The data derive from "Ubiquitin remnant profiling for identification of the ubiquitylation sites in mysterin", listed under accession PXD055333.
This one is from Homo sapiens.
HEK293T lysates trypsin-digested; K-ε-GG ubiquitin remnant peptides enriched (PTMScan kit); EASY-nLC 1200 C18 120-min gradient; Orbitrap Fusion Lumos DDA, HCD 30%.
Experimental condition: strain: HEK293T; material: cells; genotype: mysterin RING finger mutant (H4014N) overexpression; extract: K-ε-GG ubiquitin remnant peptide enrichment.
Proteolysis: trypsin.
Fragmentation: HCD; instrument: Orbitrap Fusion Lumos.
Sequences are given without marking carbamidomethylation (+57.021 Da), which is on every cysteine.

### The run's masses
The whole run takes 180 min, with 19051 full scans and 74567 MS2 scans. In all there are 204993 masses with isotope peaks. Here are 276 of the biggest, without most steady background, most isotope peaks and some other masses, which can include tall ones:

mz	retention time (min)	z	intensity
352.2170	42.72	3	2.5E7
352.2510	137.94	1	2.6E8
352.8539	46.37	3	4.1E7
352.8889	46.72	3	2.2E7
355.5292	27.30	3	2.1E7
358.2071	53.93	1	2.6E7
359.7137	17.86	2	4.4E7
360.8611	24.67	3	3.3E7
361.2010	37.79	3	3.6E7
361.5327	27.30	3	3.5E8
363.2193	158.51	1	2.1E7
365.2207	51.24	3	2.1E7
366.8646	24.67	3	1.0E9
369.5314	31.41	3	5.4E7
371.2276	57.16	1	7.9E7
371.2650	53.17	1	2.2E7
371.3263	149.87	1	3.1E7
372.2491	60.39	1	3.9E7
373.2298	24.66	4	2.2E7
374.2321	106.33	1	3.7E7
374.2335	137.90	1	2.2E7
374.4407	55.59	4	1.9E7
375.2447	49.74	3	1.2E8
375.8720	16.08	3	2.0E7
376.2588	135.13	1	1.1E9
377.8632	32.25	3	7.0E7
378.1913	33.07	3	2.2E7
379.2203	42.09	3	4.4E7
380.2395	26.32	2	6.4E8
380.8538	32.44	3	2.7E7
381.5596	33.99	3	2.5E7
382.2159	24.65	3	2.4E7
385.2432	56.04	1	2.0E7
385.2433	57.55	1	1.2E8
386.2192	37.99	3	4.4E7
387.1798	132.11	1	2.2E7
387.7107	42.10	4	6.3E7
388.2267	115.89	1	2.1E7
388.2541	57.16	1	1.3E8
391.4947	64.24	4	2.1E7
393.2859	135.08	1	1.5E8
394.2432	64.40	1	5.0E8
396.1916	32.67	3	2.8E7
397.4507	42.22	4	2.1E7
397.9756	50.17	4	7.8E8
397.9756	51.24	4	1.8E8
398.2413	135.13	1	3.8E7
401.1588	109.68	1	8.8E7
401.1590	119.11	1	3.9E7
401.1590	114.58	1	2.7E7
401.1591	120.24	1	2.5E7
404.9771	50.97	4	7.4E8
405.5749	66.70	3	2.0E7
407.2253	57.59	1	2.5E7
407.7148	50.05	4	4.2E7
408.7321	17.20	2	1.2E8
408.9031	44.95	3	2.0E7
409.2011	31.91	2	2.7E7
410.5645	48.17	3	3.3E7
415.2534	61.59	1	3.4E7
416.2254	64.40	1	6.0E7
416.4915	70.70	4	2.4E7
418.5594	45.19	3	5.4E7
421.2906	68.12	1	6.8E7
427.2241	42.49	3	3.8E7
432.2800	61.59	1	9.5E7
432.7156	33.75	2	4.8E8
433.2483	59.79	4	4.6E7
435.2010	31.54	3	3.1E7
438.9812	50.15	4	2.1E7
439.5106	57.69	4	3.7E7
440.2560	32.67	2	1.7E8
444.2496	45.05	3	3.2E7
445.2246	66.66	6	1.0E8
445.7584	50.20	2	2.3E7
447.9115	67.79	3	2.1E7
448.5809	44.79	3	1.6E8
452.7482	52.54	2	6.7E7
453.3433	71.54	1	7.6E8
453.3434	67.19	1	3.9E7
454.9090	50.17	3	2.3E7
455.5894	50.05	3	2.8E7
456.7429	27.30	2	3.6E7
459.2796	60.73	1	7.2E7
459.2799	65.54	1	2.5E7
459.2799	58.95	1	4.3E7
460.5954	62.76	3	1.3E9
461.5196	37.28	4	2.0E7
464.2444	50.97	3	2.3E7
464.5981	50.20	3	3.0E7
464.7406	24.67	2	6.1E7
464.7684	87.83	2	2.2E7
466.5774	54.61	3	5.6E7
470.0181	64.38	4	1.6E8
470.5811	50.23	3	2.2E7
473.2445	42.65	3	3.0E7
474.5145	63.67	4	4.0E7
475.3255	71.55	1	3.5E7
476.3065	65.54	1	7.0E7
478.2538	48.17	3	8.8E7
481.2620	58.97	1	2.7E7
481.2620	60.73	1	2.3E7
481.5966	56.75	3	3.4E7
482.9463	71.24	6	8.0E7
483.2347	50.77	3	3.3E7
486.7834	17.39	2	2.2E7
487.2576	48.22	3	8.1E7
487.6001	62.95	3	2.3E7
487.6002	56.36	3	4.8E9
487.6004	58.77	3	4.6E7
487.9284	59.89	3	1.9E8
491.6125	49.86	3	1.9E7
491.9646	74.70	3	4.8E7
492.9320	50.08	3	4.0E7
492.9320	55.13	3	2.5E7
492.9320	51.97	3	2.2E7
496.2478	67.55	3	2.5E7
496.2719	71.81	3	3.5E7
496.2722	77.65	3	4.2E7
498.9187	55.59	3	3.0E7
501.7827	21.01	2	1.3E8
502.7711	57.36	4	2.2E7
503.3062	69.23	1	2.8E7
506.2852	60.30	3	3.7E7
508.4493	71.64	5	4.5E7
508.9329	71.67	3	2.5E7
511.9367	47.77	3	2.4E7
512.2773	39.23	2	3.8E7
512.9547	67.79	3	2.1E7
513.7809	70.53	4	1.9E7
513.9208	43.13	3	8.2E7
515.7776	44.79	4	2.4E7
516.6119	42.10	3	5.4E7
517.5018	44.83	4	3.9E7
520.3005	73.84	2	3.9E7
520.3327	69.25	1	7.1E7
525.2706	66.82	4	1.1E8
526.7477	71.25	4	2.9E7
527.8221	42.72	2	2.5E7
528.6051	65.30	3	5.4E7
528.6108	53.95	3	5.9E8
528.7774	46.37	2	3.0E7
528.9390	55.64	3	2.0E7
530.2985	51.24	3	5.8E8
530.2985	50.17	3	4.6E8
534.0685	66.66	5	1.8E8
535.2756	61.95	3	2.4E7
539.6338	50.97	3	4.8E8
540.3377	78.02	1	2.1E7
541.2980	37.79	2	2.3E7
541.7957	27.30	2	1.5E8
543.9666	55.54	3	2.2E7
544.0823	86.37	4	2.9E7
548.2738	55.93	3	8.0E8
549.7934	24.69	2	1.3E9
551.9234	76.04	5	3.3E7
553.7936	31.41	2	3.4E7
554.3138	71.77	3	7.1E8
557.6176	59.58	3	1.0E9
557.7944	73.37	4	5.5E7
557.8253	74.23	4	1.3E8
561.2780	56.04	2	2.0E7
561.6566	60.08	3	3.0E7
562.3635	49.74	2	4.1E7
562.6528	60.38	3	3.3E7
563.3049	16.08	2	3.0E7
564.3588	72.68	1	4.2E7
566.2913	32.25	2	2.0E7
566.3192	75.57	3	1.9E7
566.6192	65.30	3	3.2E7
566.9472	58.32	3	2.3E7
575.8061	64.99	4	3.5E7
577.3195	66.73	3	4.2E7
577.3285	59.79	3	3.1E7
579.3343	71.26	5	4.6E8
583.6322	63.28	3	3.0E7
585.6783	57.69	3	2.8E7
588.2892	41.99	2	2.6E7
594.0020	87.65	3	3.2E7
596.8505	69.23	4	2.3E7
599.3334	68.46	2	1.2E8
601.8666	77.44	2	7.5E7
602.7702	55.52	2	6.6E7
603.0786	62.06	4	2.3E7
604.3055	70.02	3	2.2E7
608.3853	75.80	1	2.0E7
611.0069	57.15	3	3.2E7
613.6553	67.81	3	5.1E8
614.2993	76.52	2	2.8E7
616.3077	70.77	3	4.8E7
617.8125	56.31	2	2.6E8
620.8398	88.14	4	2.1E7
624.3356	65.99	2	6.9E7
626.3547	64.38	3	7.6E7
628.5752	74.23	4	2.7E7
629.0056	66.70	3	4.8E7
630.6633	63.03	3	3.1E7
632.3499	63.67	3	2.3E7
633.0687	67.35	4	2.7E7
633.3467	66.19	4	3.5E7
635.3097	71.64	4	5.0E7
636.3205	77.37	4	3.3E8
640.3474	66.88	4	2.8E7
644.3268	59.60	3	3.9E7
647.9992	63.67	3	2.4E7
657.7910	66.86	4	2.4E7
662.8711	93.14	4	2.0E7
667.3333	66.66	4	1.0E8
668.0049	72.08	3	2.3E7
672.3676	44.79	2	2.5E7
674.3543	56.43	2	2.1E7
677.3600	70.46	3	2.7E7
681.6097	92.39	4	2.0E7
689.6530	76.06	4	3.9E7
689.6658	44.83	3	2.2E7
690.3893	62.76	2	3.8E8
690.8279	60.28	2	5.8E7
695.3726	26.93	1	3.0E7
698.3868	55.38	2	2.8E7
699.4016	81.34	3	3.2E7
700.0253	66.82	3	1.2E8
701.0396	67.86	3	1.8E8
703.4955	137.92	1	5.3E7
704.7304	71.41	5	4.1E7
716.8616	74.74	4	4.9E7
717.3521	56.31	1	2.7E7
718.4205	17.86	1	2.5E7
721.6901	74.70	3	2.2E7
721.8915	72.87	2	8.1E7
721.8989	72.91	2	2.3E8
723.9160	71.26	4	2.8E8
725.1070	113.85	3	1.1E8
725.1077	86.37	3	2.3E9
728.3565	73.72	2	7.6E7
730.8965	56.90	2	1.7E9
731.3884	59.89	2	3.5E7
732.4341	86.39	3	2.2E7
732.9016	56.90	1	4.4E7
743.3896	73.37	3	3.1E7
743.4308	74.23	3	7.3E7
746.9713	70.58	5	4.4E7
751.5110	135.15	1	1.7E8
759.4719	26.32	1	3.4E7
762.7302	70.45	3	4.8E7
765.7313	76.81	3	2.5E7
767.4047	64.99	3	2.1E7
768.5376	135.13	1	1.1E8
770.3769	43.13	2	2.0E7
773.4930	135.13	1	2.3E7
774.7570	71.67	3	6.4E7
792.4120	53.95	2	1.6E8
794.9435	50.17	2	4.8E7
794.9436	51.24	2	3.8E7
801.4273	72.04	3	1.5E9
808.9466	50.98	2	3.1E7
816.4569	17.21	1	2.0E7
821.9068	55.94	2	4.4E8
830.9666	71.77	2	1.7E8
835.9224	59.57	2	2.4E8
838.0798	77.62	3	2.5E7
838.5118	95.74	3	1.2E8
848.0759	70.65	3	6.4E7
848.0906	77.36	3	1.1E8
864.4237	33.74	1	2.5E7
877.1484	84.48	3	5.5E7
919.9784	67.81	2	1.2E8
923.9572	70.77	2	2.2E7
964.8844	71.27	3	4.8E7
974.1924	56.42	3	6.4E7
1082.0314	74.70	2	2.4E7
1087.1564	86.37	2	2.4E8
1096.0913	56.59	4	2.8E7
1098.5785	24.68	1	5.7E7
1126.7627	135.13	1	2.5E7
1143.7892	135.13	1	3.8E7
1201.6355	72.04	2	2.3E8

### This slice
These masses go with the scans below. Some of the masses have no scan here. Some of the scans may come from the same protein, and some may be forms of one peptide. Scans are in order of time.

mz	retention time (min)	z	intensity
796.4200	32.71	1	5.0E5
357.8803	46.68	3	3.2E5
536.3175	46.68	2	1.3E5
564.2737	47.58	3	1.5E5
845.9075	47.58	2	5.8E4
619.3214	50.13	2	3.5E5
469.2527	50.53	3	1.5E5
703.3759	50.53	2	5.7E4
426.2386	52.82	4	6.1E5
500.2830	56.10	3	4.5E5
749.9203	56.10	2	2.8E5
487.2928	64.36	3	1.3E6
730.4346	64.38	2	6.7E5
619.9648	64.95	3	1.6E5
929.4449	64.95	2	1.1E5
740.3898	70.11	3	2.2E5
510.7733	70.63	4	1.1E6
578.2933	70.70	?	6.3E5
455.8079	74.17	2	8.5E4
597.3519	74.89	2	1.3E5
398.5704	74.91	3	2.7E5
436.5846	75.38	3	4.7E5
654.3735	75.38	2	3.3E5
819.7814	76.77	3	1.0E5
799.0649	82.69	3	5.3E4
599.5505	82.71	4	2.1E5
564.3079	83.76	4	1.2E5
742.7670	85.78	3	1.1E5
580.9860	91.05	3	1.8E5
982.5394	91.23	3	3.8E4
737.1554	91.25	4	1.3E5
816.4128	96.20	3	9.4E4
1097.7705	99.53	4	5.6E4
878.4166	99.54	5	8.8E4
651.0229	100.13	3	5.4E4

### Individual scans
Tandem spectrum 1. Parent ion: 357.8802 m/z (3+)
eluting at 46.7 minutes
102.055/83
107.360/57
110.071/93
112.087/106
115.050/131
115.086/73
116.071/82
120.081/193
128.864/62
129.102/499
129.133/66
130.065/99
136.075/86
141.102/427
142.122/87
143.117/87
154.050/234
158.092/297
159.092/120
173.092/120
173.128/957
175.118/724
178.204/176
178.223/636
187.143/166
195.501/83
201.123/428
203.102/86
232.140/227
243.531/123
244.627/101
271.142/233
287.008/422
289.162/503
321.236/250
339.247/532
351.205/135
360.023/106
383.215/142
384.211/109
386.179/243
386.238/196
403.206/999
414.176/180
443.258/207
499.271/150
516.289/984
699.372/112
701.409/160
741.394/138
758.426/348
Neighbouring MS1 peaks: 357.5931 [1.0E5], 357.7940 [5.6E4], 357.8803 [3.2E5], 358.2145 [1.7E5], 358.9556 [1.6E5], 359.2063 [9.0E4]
Proposed peptide: LSLK[GG]LNGGR
Reliability: very strong
Protein: Small nuclear ribonucleoprotein G (SNRPG, P62308)
Ion assignments: imm(R-NH3) 112.087 | internal GG 115.050 | y1-NH3+ 158.092 | a2+ 173.128 | y1+ 175.118 | b2+ 201.123 | y2+ 232.140 | y3+ 289.162 | y4-NH3+ 386.179 | y4+ 403.206 | internal SLK[GG] 443.258 | y5+ 516.289 | y6-NH3+ 741.394 | y6+ 758.426

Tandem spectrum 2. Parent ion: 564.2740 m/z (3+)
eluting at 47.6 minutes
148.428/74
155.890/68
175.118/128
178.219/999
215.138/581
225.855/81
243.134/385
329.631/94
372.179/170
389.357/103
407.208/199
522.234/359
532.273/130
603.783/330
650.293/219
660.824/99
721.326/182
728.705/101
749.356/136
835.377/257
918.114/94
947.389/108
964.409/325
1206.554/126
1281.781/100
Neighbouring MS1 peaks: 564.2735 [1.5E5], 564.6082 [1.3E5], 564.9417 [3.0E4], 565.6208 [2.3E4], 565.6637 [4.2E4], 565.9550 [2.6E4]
Proposed peptide: LEEIK[GG]ENAQDTMR
Reliability: very strong
Protein: Torsin-1A-interacting protein 2 (TOR1AIP2, Q8NFQ8)
Ion assignments: y1+ 175.118 | a2+ 215.138 | b2+ 243.134 | b3+ 372.179 | y3+ 407.208 | y4+ 522.234 | y9++ 603.783 | y5+ 650.293 | y6+ 721.326 | y7+ 835.377 | y8-NH3+ 947.389 | y8+ 964.409 | y9+ 1206.554

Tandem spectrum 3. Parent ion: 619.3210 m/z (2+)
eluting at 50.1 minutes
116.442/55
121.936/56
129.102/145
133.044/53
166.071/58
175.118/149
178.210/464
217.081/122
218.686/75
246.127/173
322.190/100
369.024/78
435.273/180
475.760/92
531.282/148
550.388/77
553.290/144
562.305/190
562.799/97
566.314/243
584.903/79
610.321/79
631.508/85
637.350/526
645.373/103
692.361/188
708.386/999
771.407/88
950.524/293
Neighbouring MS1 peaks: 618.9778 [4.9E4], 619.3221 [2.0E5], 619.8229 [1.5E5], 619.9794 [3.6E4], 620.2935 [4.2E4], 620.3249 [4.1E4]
Proposed peptide: ASEK[GG]AAMLFR
Reliability: very strong
Protein: Phosphoinositide 3-kinase regulatory subunit 4 (PIK3R4, Q99570)
Ion assignments: y1+ 175.118 | internal SE 217.081 | y2+ 322.190 | y3+ 435.273 | y7++ 475.760 | y8-H2O++ 531.282 | y4+ 566.314 | prec-H2O++ 610.321 | y5+ 637.350 | y6+ 708.386 | y7+ 950.524

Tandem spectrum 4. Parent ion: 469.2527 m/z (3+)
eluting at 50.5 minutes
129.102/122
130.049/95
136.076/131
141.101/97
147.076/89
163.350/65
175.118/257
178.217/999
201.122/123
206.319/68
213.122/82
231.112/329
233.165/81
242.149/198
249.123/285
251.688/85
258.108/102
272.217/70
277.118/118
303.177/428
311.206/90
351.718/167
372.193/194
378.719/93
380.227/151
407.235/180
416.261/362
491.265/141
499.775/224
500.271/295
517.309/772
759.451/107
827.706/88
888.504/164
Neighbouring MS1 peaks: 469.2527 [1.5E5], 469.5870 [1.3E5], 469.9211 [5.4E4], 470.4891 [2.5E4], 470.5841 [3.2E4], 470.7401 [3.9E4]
Proposed peptide: EFLQEK[GG]TLQR
Reliability: very strong
Protein: Serine/threonine-protein kinase OSR1 (OXSR1, O95747)
Ion assignments: y1+ 175.118 | internal LQ 242.149 | a2+ 249.123 | internal QE 258.108 | b2+ 277.118 | y2+ 303.177 | b3-H2O+ 372.193 | y5++ 380.227 | y3+ 416.261 | y7-H2O++ 499.775 | y4+ 517.309 | y5+ 759.451

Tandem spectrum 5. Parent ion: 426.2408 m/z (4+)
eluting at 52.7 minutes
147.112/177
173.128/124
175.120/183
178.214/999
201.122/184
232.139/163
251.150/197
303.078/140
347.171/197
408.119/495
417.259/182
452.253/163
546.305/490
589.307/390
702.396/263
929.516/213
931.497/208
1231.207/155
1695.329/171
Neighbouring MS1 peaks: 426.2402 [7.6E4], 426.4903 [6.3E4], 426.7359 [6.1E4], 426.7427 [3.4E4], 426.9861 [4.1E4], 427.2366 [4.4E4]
Proposed peptide: ISTRPFLNNIEK[GG]R
Reliability: very strong
Protein: Phosphoinositide 3-kinase regulatory subunit 4 (PIK3R4, Q99570)
Ion assignments: a2+ 173.128 | y1+ 175.120 | b2+ 201.122 | y2+ 417.259 | y3+ 546.305 | b6+ 702.396 | b8+ 929.516

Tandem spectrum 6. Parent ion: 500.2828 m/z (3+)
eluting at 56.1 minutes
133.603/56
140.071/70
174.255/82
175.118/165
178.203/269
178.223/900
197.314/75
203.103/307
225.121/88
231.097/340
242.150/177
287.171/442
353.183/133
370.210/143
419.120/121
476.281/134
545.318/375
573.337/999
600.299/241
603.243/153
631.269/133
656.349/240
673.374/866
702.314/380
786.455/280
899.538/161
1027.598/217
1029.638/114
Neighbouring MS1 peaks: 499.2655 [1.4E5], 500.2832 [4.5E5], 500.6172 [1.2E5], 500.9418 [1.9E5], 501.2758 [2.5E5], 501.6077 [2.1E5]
Proposed peptide: TELQQLIQQK[GG]R
Reliability: very strong
Protein: Phosphoinositide 3-kinase regulatory subunit 4 (PIK3R4, Q99570)
Ion assignments: y1+ 175.118 | a2+ 203.103 | b2+ 231.097 | internal LQ 242.150 | internal LQQ 370.210 | y3+ 545.318 | b5+ 600.299 | y4-NH3+ 656.349 | y4+ 673.374 | y5+ 786.455 | y6+ 899.538 | y7+ 1027.598

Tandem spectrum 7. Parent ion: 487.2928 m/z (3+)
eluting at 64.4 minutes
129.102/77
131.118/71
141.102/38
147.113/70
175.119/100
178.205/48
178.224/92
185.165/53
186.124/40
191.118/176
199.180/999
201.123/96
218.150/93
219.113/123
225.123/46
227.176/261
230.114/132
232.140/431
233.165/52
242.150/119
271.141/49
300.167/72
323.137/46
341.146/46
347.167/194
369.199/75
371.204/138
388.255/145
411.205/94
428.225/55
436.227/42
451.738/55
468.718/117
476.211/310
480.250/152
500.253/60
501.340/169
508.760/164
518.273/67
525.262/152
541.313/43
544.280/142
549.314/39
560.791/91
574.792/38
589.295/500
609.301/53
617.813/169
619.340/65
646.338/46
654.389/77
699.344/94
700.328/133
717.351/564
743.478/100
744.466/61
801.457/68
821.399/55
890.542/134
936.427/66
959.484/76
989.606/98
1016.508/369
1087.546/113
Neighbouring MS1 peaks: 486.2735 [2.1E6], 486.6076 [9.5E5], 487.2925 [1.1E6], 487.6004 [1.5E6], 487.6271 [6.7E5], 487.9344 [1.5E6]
Proposed peptide: LQTQVFK[GG]LGLAK
Reliability: strong
Protein: Small ribosomal subunit protein uS4 (RPS9, P46781)
Ion assignments: y1-H2O+ 129.102 | y1+ 147.113 | y2-NH3+ 201.123 | y2+ 218.150 | b2-NH3+ 225.123 | b2+ 242.150 | y4+ 388.255 | y5+ 501.340 | y6+ 743.478 | y7+ 890.542 | y8+ 989.606

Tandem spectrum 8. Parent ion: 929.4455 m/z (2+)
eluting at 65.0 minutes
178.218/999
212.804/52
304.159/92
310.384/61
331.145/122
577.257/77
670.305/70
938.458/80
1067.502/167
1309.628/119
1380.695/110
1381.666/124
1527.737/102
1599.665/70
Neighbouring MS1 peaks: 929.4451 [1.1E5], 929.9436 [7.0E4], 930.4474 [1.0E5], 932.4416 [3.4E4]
Proposed peptide: MAQFAK[GG]ETFLSADER
Reliability: very strong
Protein: Phosphoinositide 3-kinase regulatory subunit 4 (PIK3R4, Q99570)
Ion assignments: y2+ 304.159 | b3+ 331.145 | y5+ 577.257 | y8+ 938.458 | y9+ 1067.502 | y10+ 1309.628 | y11+ 1380.695 | y12+ 1527.737

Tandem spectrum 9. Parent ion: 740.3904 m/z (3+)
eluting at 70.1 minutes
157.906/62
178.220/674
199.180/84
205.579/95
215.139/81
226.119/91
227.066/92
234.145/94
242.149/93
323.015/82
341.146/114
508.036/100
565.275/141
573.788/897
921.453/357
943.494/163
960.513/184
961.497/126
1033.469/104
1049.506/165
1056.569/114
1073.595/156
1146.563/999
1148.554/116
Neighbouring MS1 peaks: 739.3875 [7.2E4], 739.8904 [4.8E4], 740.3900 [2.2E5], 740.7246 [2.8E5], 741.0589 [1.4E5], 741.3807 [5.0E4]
Proposed peptide: ITK[GG]FLENIPQDSSDAIVSK
Reliability: strong
Protein: TBC1 domain family member 7 (TBC1D7, Q9P0N9)
Ion assignments: b2+ 215.139 | internal PQ 226.119 | y2+ 234.145 | internal PQD 341.146 | y11-NH3++ 565.275 | y11++ 573.788 | y9+ 921.453 | b7-NH3+ 943.494 | b7+ 960.513 | y10+ 1049.506 | b8-NH3+ 1056.569 | b8+ 1073.595 | y11+ 1146.563

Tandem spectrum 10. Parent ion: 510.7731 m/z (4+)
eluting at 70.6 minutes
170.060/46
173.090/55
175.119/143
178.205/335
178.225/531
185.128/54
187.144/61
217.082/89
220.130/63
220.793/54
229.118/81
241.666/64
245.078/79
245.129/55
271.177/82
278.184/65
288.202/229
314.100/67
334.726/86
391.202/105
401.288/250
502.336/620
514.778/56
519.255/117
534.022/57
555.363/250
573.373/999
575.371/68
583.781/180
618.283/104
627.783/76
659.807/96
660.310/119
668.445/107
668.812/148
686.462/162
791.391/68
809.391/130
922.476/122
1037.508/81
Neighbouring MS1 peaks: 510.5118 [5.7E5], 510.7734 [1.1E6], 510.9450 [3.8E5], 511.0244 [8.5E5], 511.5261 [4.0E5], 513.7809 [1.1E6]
Proposed peptide: GEHK[GG]SGVLDESTIATILR
Reliability: very strong
Protein: Serine/threonine-protein kinase OSR1 (OXSR1, O95747)
Ion assignments: y1+ 175.119 | internal IA 185.128 | internal ES 217.082 | internal LD 229.118 | internal DE 245.078 | y2-NH3+ 271.177 | y5-H2O++ 278.184 | y2+ 288.202 | y6-H2O++ 334.726 | y3+ 401.288 | y4+ 502.336 | b9++ 519.255 | y5-H2O+ 555.363 | y5+ 573.373 | b10++ 583.781 | b11-H2O++ 618.283 | y6-H2O+ 668.445 | b12-H2O++ 668.812 | y6+ 686.462 | b7+ 809.391 | b8+ 922.476 | b9+ 1037.508

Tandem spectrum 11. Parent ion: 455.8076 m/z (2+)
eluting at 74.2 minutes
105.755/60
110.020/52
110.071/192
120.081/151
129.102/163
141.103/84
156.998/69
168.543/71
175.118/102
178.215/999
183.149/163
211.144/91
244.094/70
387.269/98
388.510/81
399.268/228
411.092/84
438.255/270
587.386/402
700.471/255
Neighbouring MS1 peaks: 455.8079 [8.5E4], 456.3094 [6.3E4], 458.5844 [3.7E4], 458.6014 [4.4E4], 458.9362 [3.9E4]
Proposed peptide: IPISLVLR
Reliability: very strong
Protein: Serine/threonine-protein kinase OSR1 (OXSR1, O95747)
Ion assignments: y1+ 175.118 | a2+ 183.149 | b2+ 211.144 | y3+ 387.269 | y7++ 399.268 | y5+ 587.386 | y6+ 700.471

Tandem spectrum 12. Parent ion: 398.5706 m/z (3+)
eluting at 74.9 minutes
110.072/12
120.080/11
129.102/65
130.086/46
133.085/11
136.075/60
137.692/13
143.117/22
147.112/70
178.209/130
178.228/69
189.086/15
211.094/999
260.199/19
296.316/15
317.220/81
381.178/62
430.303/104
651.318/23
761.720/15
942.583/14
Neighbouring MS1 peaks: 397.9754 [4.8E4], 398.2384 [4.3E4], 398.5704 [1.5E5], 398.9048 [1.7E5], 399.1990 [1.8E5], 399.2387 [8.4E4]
Proposed peptide: MKLDYILGLK
Reliability: very strong
Protein: Small ribosomal subunit protein uS4 (RPS9, P46781)
Ion assignments: y1-H2O+ 129.102 | y1-NH3+ 130.086 | imm(Y) 136.075 | y1+ 147.112 | y2+ 260.199 | y3+ 317.220 | y4+ 430.303 | b5+ 651.318

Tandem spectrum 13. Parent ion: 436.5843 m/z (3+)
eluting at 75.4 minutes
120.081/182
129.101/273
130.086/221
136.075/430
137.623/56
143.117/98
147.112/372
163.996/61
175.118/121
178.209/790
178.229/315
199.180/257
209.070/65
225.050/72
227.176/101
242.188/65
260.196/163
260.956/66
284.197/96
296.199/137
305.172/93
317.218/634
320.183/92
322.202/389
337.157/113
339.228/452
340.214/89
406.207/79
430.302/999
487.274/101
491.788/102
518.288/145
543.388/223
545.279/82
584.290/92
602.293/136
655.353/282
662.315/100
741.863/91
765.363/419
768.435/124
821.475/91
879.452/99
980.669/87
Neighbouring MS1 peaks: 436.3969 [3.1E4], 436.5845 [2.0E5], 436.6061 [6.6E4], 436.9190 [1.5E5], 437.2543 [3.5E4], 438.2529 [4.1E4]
Against scan 12, the neutral mass is about 114.04 Da heavier. Recurring here: scan 12's y1+, y2+, y3+ and y4+. Shifted by that mass: that scan's b5+ to 765.363.
Proposed peptide: MK[GG]LDYILGLK
Reliability: very strong
Protein: Small ribosomal subunit protein uS4 (RPS9, P46781)
Ion assignments: y1-H2O+ 129.101 | y1-NH3+ 130.086 | imm(Y) 136.075 | y1+ 147.112 | internal IL-CO 199.180 | internal IL 227.176 | y2-H2O+ 242.188 | y2+ 260.196 | internal ILG 284.197 | y3+ 317.218 | y4+ 430.302 | b3+ 487.274 | y5+ 543.388 | b4-H2O+ 584.290 | b4+ 602.293 | b5+ 765.363 | y7+ 821.475

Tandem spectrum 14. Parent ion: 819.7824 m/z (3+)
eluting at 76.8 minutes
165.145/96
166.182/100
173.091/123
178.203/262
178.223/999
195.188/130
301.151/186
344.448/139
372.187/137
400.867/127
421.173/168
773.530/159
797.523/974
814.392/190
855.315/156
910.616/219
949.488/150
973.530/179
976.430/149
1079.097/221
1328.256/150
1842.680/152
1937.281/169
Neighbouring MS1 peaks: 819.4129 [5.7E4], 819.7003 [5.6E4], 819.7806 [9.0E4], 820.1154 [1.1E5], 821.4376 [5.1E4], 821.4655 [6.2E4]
Proposed peptide: TAQALSSGSGSQETK[GG]IPISLVLR
Reliability: weak
Protein: Serine/threonine-protein kinase OSR1 (OXSR1, O95747), if the peptide is right
Ion assignments: b2+ 173.091 | b3+ 301.151 | b4+ 372.187 | y7+ 797.523 | y8+ 910.616 | y20++ 1079.097

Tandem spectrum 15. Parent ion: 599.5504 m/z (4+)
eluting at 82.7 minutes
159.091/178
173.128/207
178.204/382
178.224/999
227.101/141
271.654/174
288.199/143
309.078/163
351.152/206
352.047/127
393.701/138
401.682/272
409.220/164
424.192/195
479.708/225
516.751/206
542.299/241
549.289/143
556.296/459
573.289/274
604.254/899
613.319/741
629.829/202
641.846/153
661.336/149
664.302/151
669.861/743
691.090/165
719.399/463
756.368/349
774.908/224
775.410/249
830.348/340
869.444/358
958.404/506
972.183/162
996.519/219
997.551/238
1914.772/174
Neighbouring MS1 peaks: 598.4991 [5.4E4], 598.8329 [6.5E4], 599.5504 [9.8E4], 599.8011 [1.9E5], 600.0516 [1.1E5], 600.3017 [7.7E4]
Proposed peptide: N[Deamidated]GHFFPEQVLNK[GG]IEDHSIR
Reliability: strong
Protein: Phosphoinositide 3-kinase regulatory subunit 4 (PIK3R4, Q99570)
Ion assignments: internal PE 227.101 | y2+ 288.199 | b6++ 351.152 | y9+++ 409.220 | b8++ 479.708 | y8++ 556.296 | b5+ 604.254 | y9++ 613.319 | y10++ 669.861 | y11++ 719.399 | y6+ 756.368 | y12-NH3++ 774.908 | y12-NH3++ iso1 775.410 | b7+ 830.348 | y7+ 869.444 | b8+ 958.404

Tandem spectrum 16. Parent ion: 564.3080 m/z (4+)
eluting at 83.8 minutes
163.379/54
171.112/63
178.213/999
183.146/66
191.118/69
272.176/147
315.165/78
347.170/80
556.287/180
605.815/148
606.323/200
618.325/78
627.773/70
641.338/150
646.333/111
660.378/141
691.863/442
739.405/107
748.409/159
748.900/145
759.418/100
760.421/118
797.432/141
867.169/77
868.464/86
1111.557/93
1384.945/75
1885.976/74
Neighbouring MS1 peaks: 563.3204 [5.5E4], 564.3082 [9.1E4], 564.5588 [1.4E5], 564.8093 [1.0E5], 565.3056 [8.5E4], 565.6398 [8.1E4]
Proposed peptide: WIAFQILTAVDQAHK[GG]SGVR
Reliability: very strong
Protein: Phosphoinositide 3-kinase regulatory subunit 4 (PIK3R4, Q99570)
Ion assignments: internal AV 171.112 | a2+ 272.176 | internal AFQ 347.170 | y9++ 556.287 | y10++ 605.815 | y11++ 641.338 | b5+ 646.333 | y5+ 660.378 | y12++ 691.863 | y13-H2O++ 739.405 | y13++ 748.409 | b6+ 759.418 | y6+ 797.432 | y7+ 868.464 | y9+ 1111.557

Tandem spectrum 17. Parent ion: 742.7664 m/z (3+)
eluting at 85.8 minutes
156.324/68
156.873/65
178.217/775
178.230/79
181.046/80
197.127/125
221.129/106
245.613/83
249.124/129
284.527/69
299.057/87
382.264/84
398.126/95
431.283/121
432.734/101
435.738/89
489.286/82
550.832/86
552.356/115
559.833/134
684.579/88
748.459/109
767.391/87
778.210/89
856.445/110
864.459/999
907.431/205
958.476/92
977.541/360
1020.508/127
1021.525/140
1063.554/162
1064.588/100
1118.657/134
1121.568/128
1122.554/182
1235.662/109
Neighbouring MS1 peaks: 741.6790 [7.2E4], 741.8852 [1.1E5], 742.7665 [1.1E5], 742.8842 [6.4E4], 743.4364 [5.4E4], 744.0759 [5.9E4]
Proposed peptide: K[GG]PVIPVLSSTILPSTYQIR
Reliability: strong
Protein: Phosphoinositide 3-kinase regulatory subunit 4 (PIK3R4, Q99570)
Ion assignments: b7++ 431.283 | y7++ 432.734 | b4+ 552.356 | b10-H2O++ 559.833 | y7+ 864.459 | y8+ 977.541 | b10-H2O+ 1118.657

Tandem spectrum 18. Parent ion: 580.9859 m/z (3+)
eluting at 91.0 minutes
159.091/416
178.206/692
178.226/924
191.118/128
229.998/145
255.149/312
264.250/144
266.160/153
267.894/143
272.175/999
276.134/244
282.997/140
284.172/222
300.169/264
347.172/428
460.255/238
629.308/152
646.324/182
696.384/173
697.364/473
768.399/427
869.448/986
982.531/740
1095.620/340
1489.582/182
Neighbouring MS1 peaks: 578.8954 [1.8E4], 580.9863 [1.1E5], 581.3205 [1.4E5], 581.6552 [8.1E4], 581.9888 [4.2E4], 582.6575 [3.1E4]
Proposed peptide: WIAFQILTAVDQAHK
Reliability: very strong
Protein: Phosphoinositide 3-kinase regulatory subunit 4 (PIK3R4, Q99570)
Ion assignments: imm(W) 159.091 | y2-H2O+ 266.160 | a2+ 272.175 | internal FQ 276.134 | y2+ 284.172 | b2+ 300.169 | internal AFQ 347.172 | internal IAFQ 460.255 | b5-NH3+ 629.308 | y6+ 697.364 | y7+ 768.399 | y8+ 869.448 | y9+ 982.531 | y10+ 1095.620

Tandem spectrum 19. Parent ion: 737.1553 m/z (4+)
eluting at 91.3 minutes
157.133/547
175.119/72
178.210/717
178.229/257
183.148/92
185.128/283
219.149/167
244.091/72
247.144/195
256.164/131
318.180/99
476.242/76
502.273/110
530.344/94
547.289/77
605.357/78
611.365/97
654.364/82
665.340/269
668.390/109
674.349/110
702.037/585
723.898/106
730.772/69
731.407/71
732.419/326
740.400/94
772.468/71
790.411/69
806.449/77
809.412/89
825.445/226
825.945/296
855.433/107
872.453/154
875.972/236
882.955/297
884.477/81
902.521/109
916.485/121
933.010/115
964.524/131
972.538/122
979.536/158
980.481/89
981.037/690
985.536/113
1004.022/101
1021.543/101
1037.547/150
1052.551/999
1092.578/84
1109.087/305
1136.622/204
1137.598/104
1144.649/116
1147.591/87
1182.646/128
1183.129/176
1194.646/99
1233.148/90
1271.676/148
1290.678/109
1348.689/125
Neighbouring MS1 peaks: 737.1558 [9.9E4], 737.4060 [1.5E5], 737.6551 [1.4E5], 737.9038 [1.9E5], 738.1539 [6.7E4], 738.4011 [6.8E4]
Proposed peptide: VFAIQDPTLPLTSYKQELEELK[GG]IR
Reliability: strong
Protein: Phosphoinositide 3-kinase regulatory subunit 4 (PIK3R4, Q99570)
Ion assignments: y1+ 175.119 | a2+ 219.149 | b2+ 247.144 | b3+ 318.180 | y3+ 530.344 | y15+++ 654.364 | b6+ 674.349 | y5+ 772.468 | y12++ 825.445 | y12++ iso1 825.945 | b8-NH3+ 855.433 | b8+ 872.453 | y13++ 875.972 | y6-NH3+ 884.477 | y15-NH3++ 972.538 | y15++ 981.037 | b9+ 985.536 | y18++ 1136.622

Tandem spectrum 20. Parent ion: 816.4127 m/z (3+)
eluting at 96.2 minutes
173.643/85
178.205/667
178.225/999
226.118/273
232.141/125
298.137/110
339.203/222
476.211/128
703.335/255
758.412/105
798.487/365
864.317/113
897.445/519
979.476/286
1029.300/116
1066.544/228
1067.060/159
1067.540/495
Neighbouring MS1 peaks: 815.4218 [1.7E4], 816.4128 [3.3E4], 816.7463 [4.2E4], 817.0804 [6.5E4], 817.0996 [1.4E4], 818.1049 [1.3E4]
Proposed peptide: DSLPQLPK[GG]AFEQYLNLEDGR
Reliability: strong
Protein: TBC1 domain family member 7 (TBC1D7, Q9P0N9)
Ion assignments: y2+ 232.141 | b3-H2O+ 298.137 | internal LPQ 339.203 | y4+ 476.211 | y6+ 703.335 | y14++ 897.445 | y8+ 979.476 | y17++ 1066.544

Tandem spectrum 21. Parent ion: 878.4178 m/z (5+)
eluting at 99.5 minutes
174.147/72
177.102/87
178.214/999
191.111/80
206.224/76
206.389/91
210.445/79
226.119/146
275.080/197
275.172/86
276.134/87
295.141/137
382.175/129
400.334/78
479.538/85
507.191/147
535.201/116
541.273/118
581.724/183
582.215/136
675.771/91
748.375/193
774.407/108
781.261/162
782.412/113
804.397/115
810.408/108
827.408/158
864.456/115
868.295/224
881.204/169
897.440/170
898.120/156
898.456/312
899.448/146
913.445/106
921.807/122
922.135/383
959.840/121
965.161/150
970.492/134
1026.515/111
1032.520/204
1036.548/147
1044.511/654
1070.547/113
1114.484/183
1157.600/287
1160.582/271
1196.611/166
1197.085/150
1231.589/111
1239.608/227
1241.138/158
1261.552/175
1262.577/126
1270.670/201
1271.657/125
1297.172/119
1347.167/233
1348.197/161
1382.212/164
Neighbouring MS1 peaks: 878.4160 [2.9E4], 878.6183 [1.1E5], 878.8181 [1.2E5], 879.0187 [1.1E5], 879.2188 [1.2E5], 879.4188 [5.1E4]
Proposed peptide: CNPYMDSPQSIGFQATISAPHMHAYALELLFDQLHEGAK
Reliability: strong
Protein: Protein-L-isoaspartate(D-aspartate) O-methyltransferase (PCMT1, P22061)
Ion assignments: b2+ 275.080 | y3+ 275.172 | internal PYMD 507.191 | b4+ 535.201 | y5+ 541.273 | b6+ 781.261 | y7+ 782.412 | y23+++ 864.456 | b7+ 868.295 | y8+ 897.440 | y24+++ 898.120 | y24+++ iso1 898.456 | y25+++ 921.807 | y25+++ iso1 922.135 | y9-H2O+ 1026.515 | y28+++ 1032.520 | y9+ 1044.511 | y10+ 1157.600 | y20++ 1160.582 | y22++ 1239.608 | y11+ 1270.670 | y25++ 1382.212

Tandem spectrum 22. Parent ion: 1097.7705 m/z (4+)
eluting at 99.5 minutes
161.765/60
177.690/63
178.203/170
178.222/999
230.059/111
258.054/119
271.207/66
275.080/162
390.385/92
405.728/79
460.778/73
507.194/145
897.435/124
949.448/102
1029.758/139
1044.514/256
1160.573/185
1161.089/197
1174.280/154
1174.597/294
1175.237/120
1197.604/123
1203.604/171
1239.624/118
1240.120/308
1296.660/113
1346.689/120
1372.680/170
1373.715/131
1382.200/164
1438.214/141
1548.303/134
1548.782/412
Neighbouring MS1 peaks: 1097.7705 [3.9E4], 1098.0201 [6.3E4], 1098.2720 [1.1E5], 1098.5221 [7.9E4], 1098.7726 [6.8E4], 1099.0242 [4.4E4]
The same neutral mass as scan 21, in a different charge state and at about the same time. Shared peaks include that scan's b2+, y8+, y9+, y20++, y22++ and y25++.
Proposed peptide: CNPYMDSPQSIGFQATISAPHMHAYALELLFDQLHEGAK
Reliability: weak
Protein: Protein-L-isoaspartate(D-aspartate) O-methyltransferase (PCMT1, P22061), if the peptide is right
Ion assignments: b2-NH3+ 258.054 | b2+ 275.080 | internal PYMD 507.194 | y8+ 897.435 | y9+ 1044.514 | y20++ 1160.573 | y32+++ 1174.280 | y22++ 1239.624 | y22++ iso1 1240.120 | y24++ 1346.689 | y25++ 1382.200 | y28++ 1548.303

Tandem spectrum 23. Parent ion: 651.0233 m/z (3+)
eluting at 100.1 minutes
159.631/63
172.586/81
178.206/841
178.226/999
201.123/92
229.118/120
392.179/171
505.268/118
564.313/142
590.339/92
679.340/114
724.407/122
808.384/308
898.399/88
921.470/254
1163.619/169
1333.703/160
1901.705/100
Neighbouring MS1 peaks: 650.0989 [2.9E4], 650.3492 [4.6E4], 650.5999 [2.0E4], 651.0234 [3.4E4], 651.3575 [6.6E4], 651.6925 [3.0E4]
Proposed peptide: LDYILGLK[GG]IEDFLER
Reliability: very strong
Protein: Small ribosomal subunit protein uS4 (RPS9, P46781)
Ion assignments: a2+ 201.123 | b2+ 229.118 | b3+ 392.179 | b4+ 505.268 | y4+ 564.313 | y5+ 679.340 | y6+ 808.384 | y7+ 921.470 | y8+ 1163.619 | y10+ 1333.703

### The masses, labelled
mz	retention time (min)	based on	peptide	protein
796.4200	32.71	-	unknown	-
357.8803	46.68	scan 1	LSLK[GG]LNGGR	SNRPG
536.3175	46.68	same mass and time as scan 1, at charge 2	LSLK[GG]LNGGR	SNRPG
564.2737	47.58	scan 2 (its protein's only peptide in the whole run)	LEEIK[GG]ENAQDTMR	TOR1AIP2 (rests on one peptide)
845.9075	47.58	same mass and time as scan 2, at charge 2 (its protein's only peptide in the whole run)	LEEIK[GG]ENAQDTMR	TOR1AIP2 (rests on one peptide)
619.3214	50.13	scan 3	ASEK[GG]AAMLFR	PIK3R4
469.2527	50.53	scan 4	EFLQEK[GG]TLQR	OXSR1
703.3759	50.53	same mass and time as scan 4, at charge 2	EFLQEK[GG]TLQR	OXSR1
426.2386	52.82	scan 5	ISTRPFLNNIEK[GG]R	PIK3R4
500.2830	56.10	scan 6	TELQQLIQQK[GG]R	PIK3R4
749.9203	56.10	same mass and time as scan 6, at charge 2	TELQQLIQQK[GG]R	PIK3R4
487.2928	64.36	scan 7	LQTQVFK[GG]LGLAK	RPS9
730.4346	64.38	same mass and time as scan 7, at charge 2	LQTQVFK[GG]LGLAK	RPS9
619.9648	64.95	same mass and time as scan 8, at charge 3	MAQFAK[GG]ETFLSADER	PIK3R4
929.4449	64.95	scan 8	MAQFAK[GG]ETFLSADER	PIK3R4
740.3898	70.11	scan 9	ITK[GG]FLENIPQDSSDAIVSK	TBC1D7
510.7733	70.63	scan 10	GEHK[GG]SGVLDESTIATILR	OXSR1
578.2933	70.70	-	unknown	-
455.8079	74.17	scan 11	IPISLVLR	OXSR1
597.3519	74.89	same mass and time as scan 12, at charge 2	MKLDYILGLK	RPS9
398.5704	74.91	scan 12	MKLDYILGLK	RPS9
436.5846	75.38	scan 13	MK[GG]LDYILGLK	RPS9
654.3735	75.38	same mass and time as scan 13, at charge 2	MK[GG]LDYILGLK	RPS9
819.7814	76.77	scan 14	TAQALSSGSGSQETK[GG]IPISLVLR (uncertain)	OXSR1, if the peptide is right
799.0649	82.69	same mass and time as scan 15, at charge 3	N[Deamidated]GHFFPEQVLNK[GG]IEDHSIR	PIK3R4
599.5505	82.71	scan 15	N[Deamidated]GHFFPEQVLNK[GG]IEDHSIR	PIK3R4
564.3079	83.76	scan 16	WIAFQILTAVDQAHK[GG]SGVR	PIK3R4
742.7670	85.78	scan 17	K[GG]PVIPVLSSTILPSTYQIR	PIK3R4
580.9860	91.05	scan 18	WIAFQILTAVDQAHK	PIK3R4
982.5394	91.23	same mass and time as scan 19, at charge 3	VFAIQDPTLPLTSYKQELEELK[GG]IR	PIK3R4
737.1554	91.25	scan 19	VFAIQDPTLPLTSYKQELEELK[GG]IR	PIK3R4
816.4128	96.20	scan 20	DSLPQLPK[GG]AFEQYLNLEDGR	TBC1D7
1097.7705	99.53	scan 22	CNPYMDSPQSIGFQATISAPHMHAYALELLFDQLHEGAK (uncertain)	PCMT1, if the peptide is right
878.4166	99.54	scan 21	CNPYMDSPQSIGFQATISAPHMHAYALELLFDQLHEGAK	PCMT1
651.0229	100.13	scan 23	LDYILGLK[GG]IEDFLER	RPS9

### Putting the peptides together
- Scans 3, 5, 6, 8, 15, 16, 17, 18 and 19: 9 peptides of Phosphoinositide 3-kinase regulatory subunit 4 (PIK3R4, Q99570). These scans cover residues 54-77, 94-103, 114-145, 269-287, 328-342, 918-936 and 942-952 of its 1358 residues.
- Scans 4, 10 and 11: 3 peptides of Serine/threonine-protein kinase OSR1 (OXSR1, O95747). These scans cover residues 111-128, 298-307 and 432-439 of its 527 residues. Scan 14 may belong here too.
- Scans 7, 12, 13 and 23: 3 peptides of Small ribosomal subunit protein uS4 (RPS9, P46781). These scans cover residues 92-108 and 110-121 of its 194 residues.
- Scans 9 and 20: 2 peptides of TBC1 domain family member 7 (TBC1D7, Q9P0N9). These scans cover residues 168-187 and 259-277 of its 293 residues.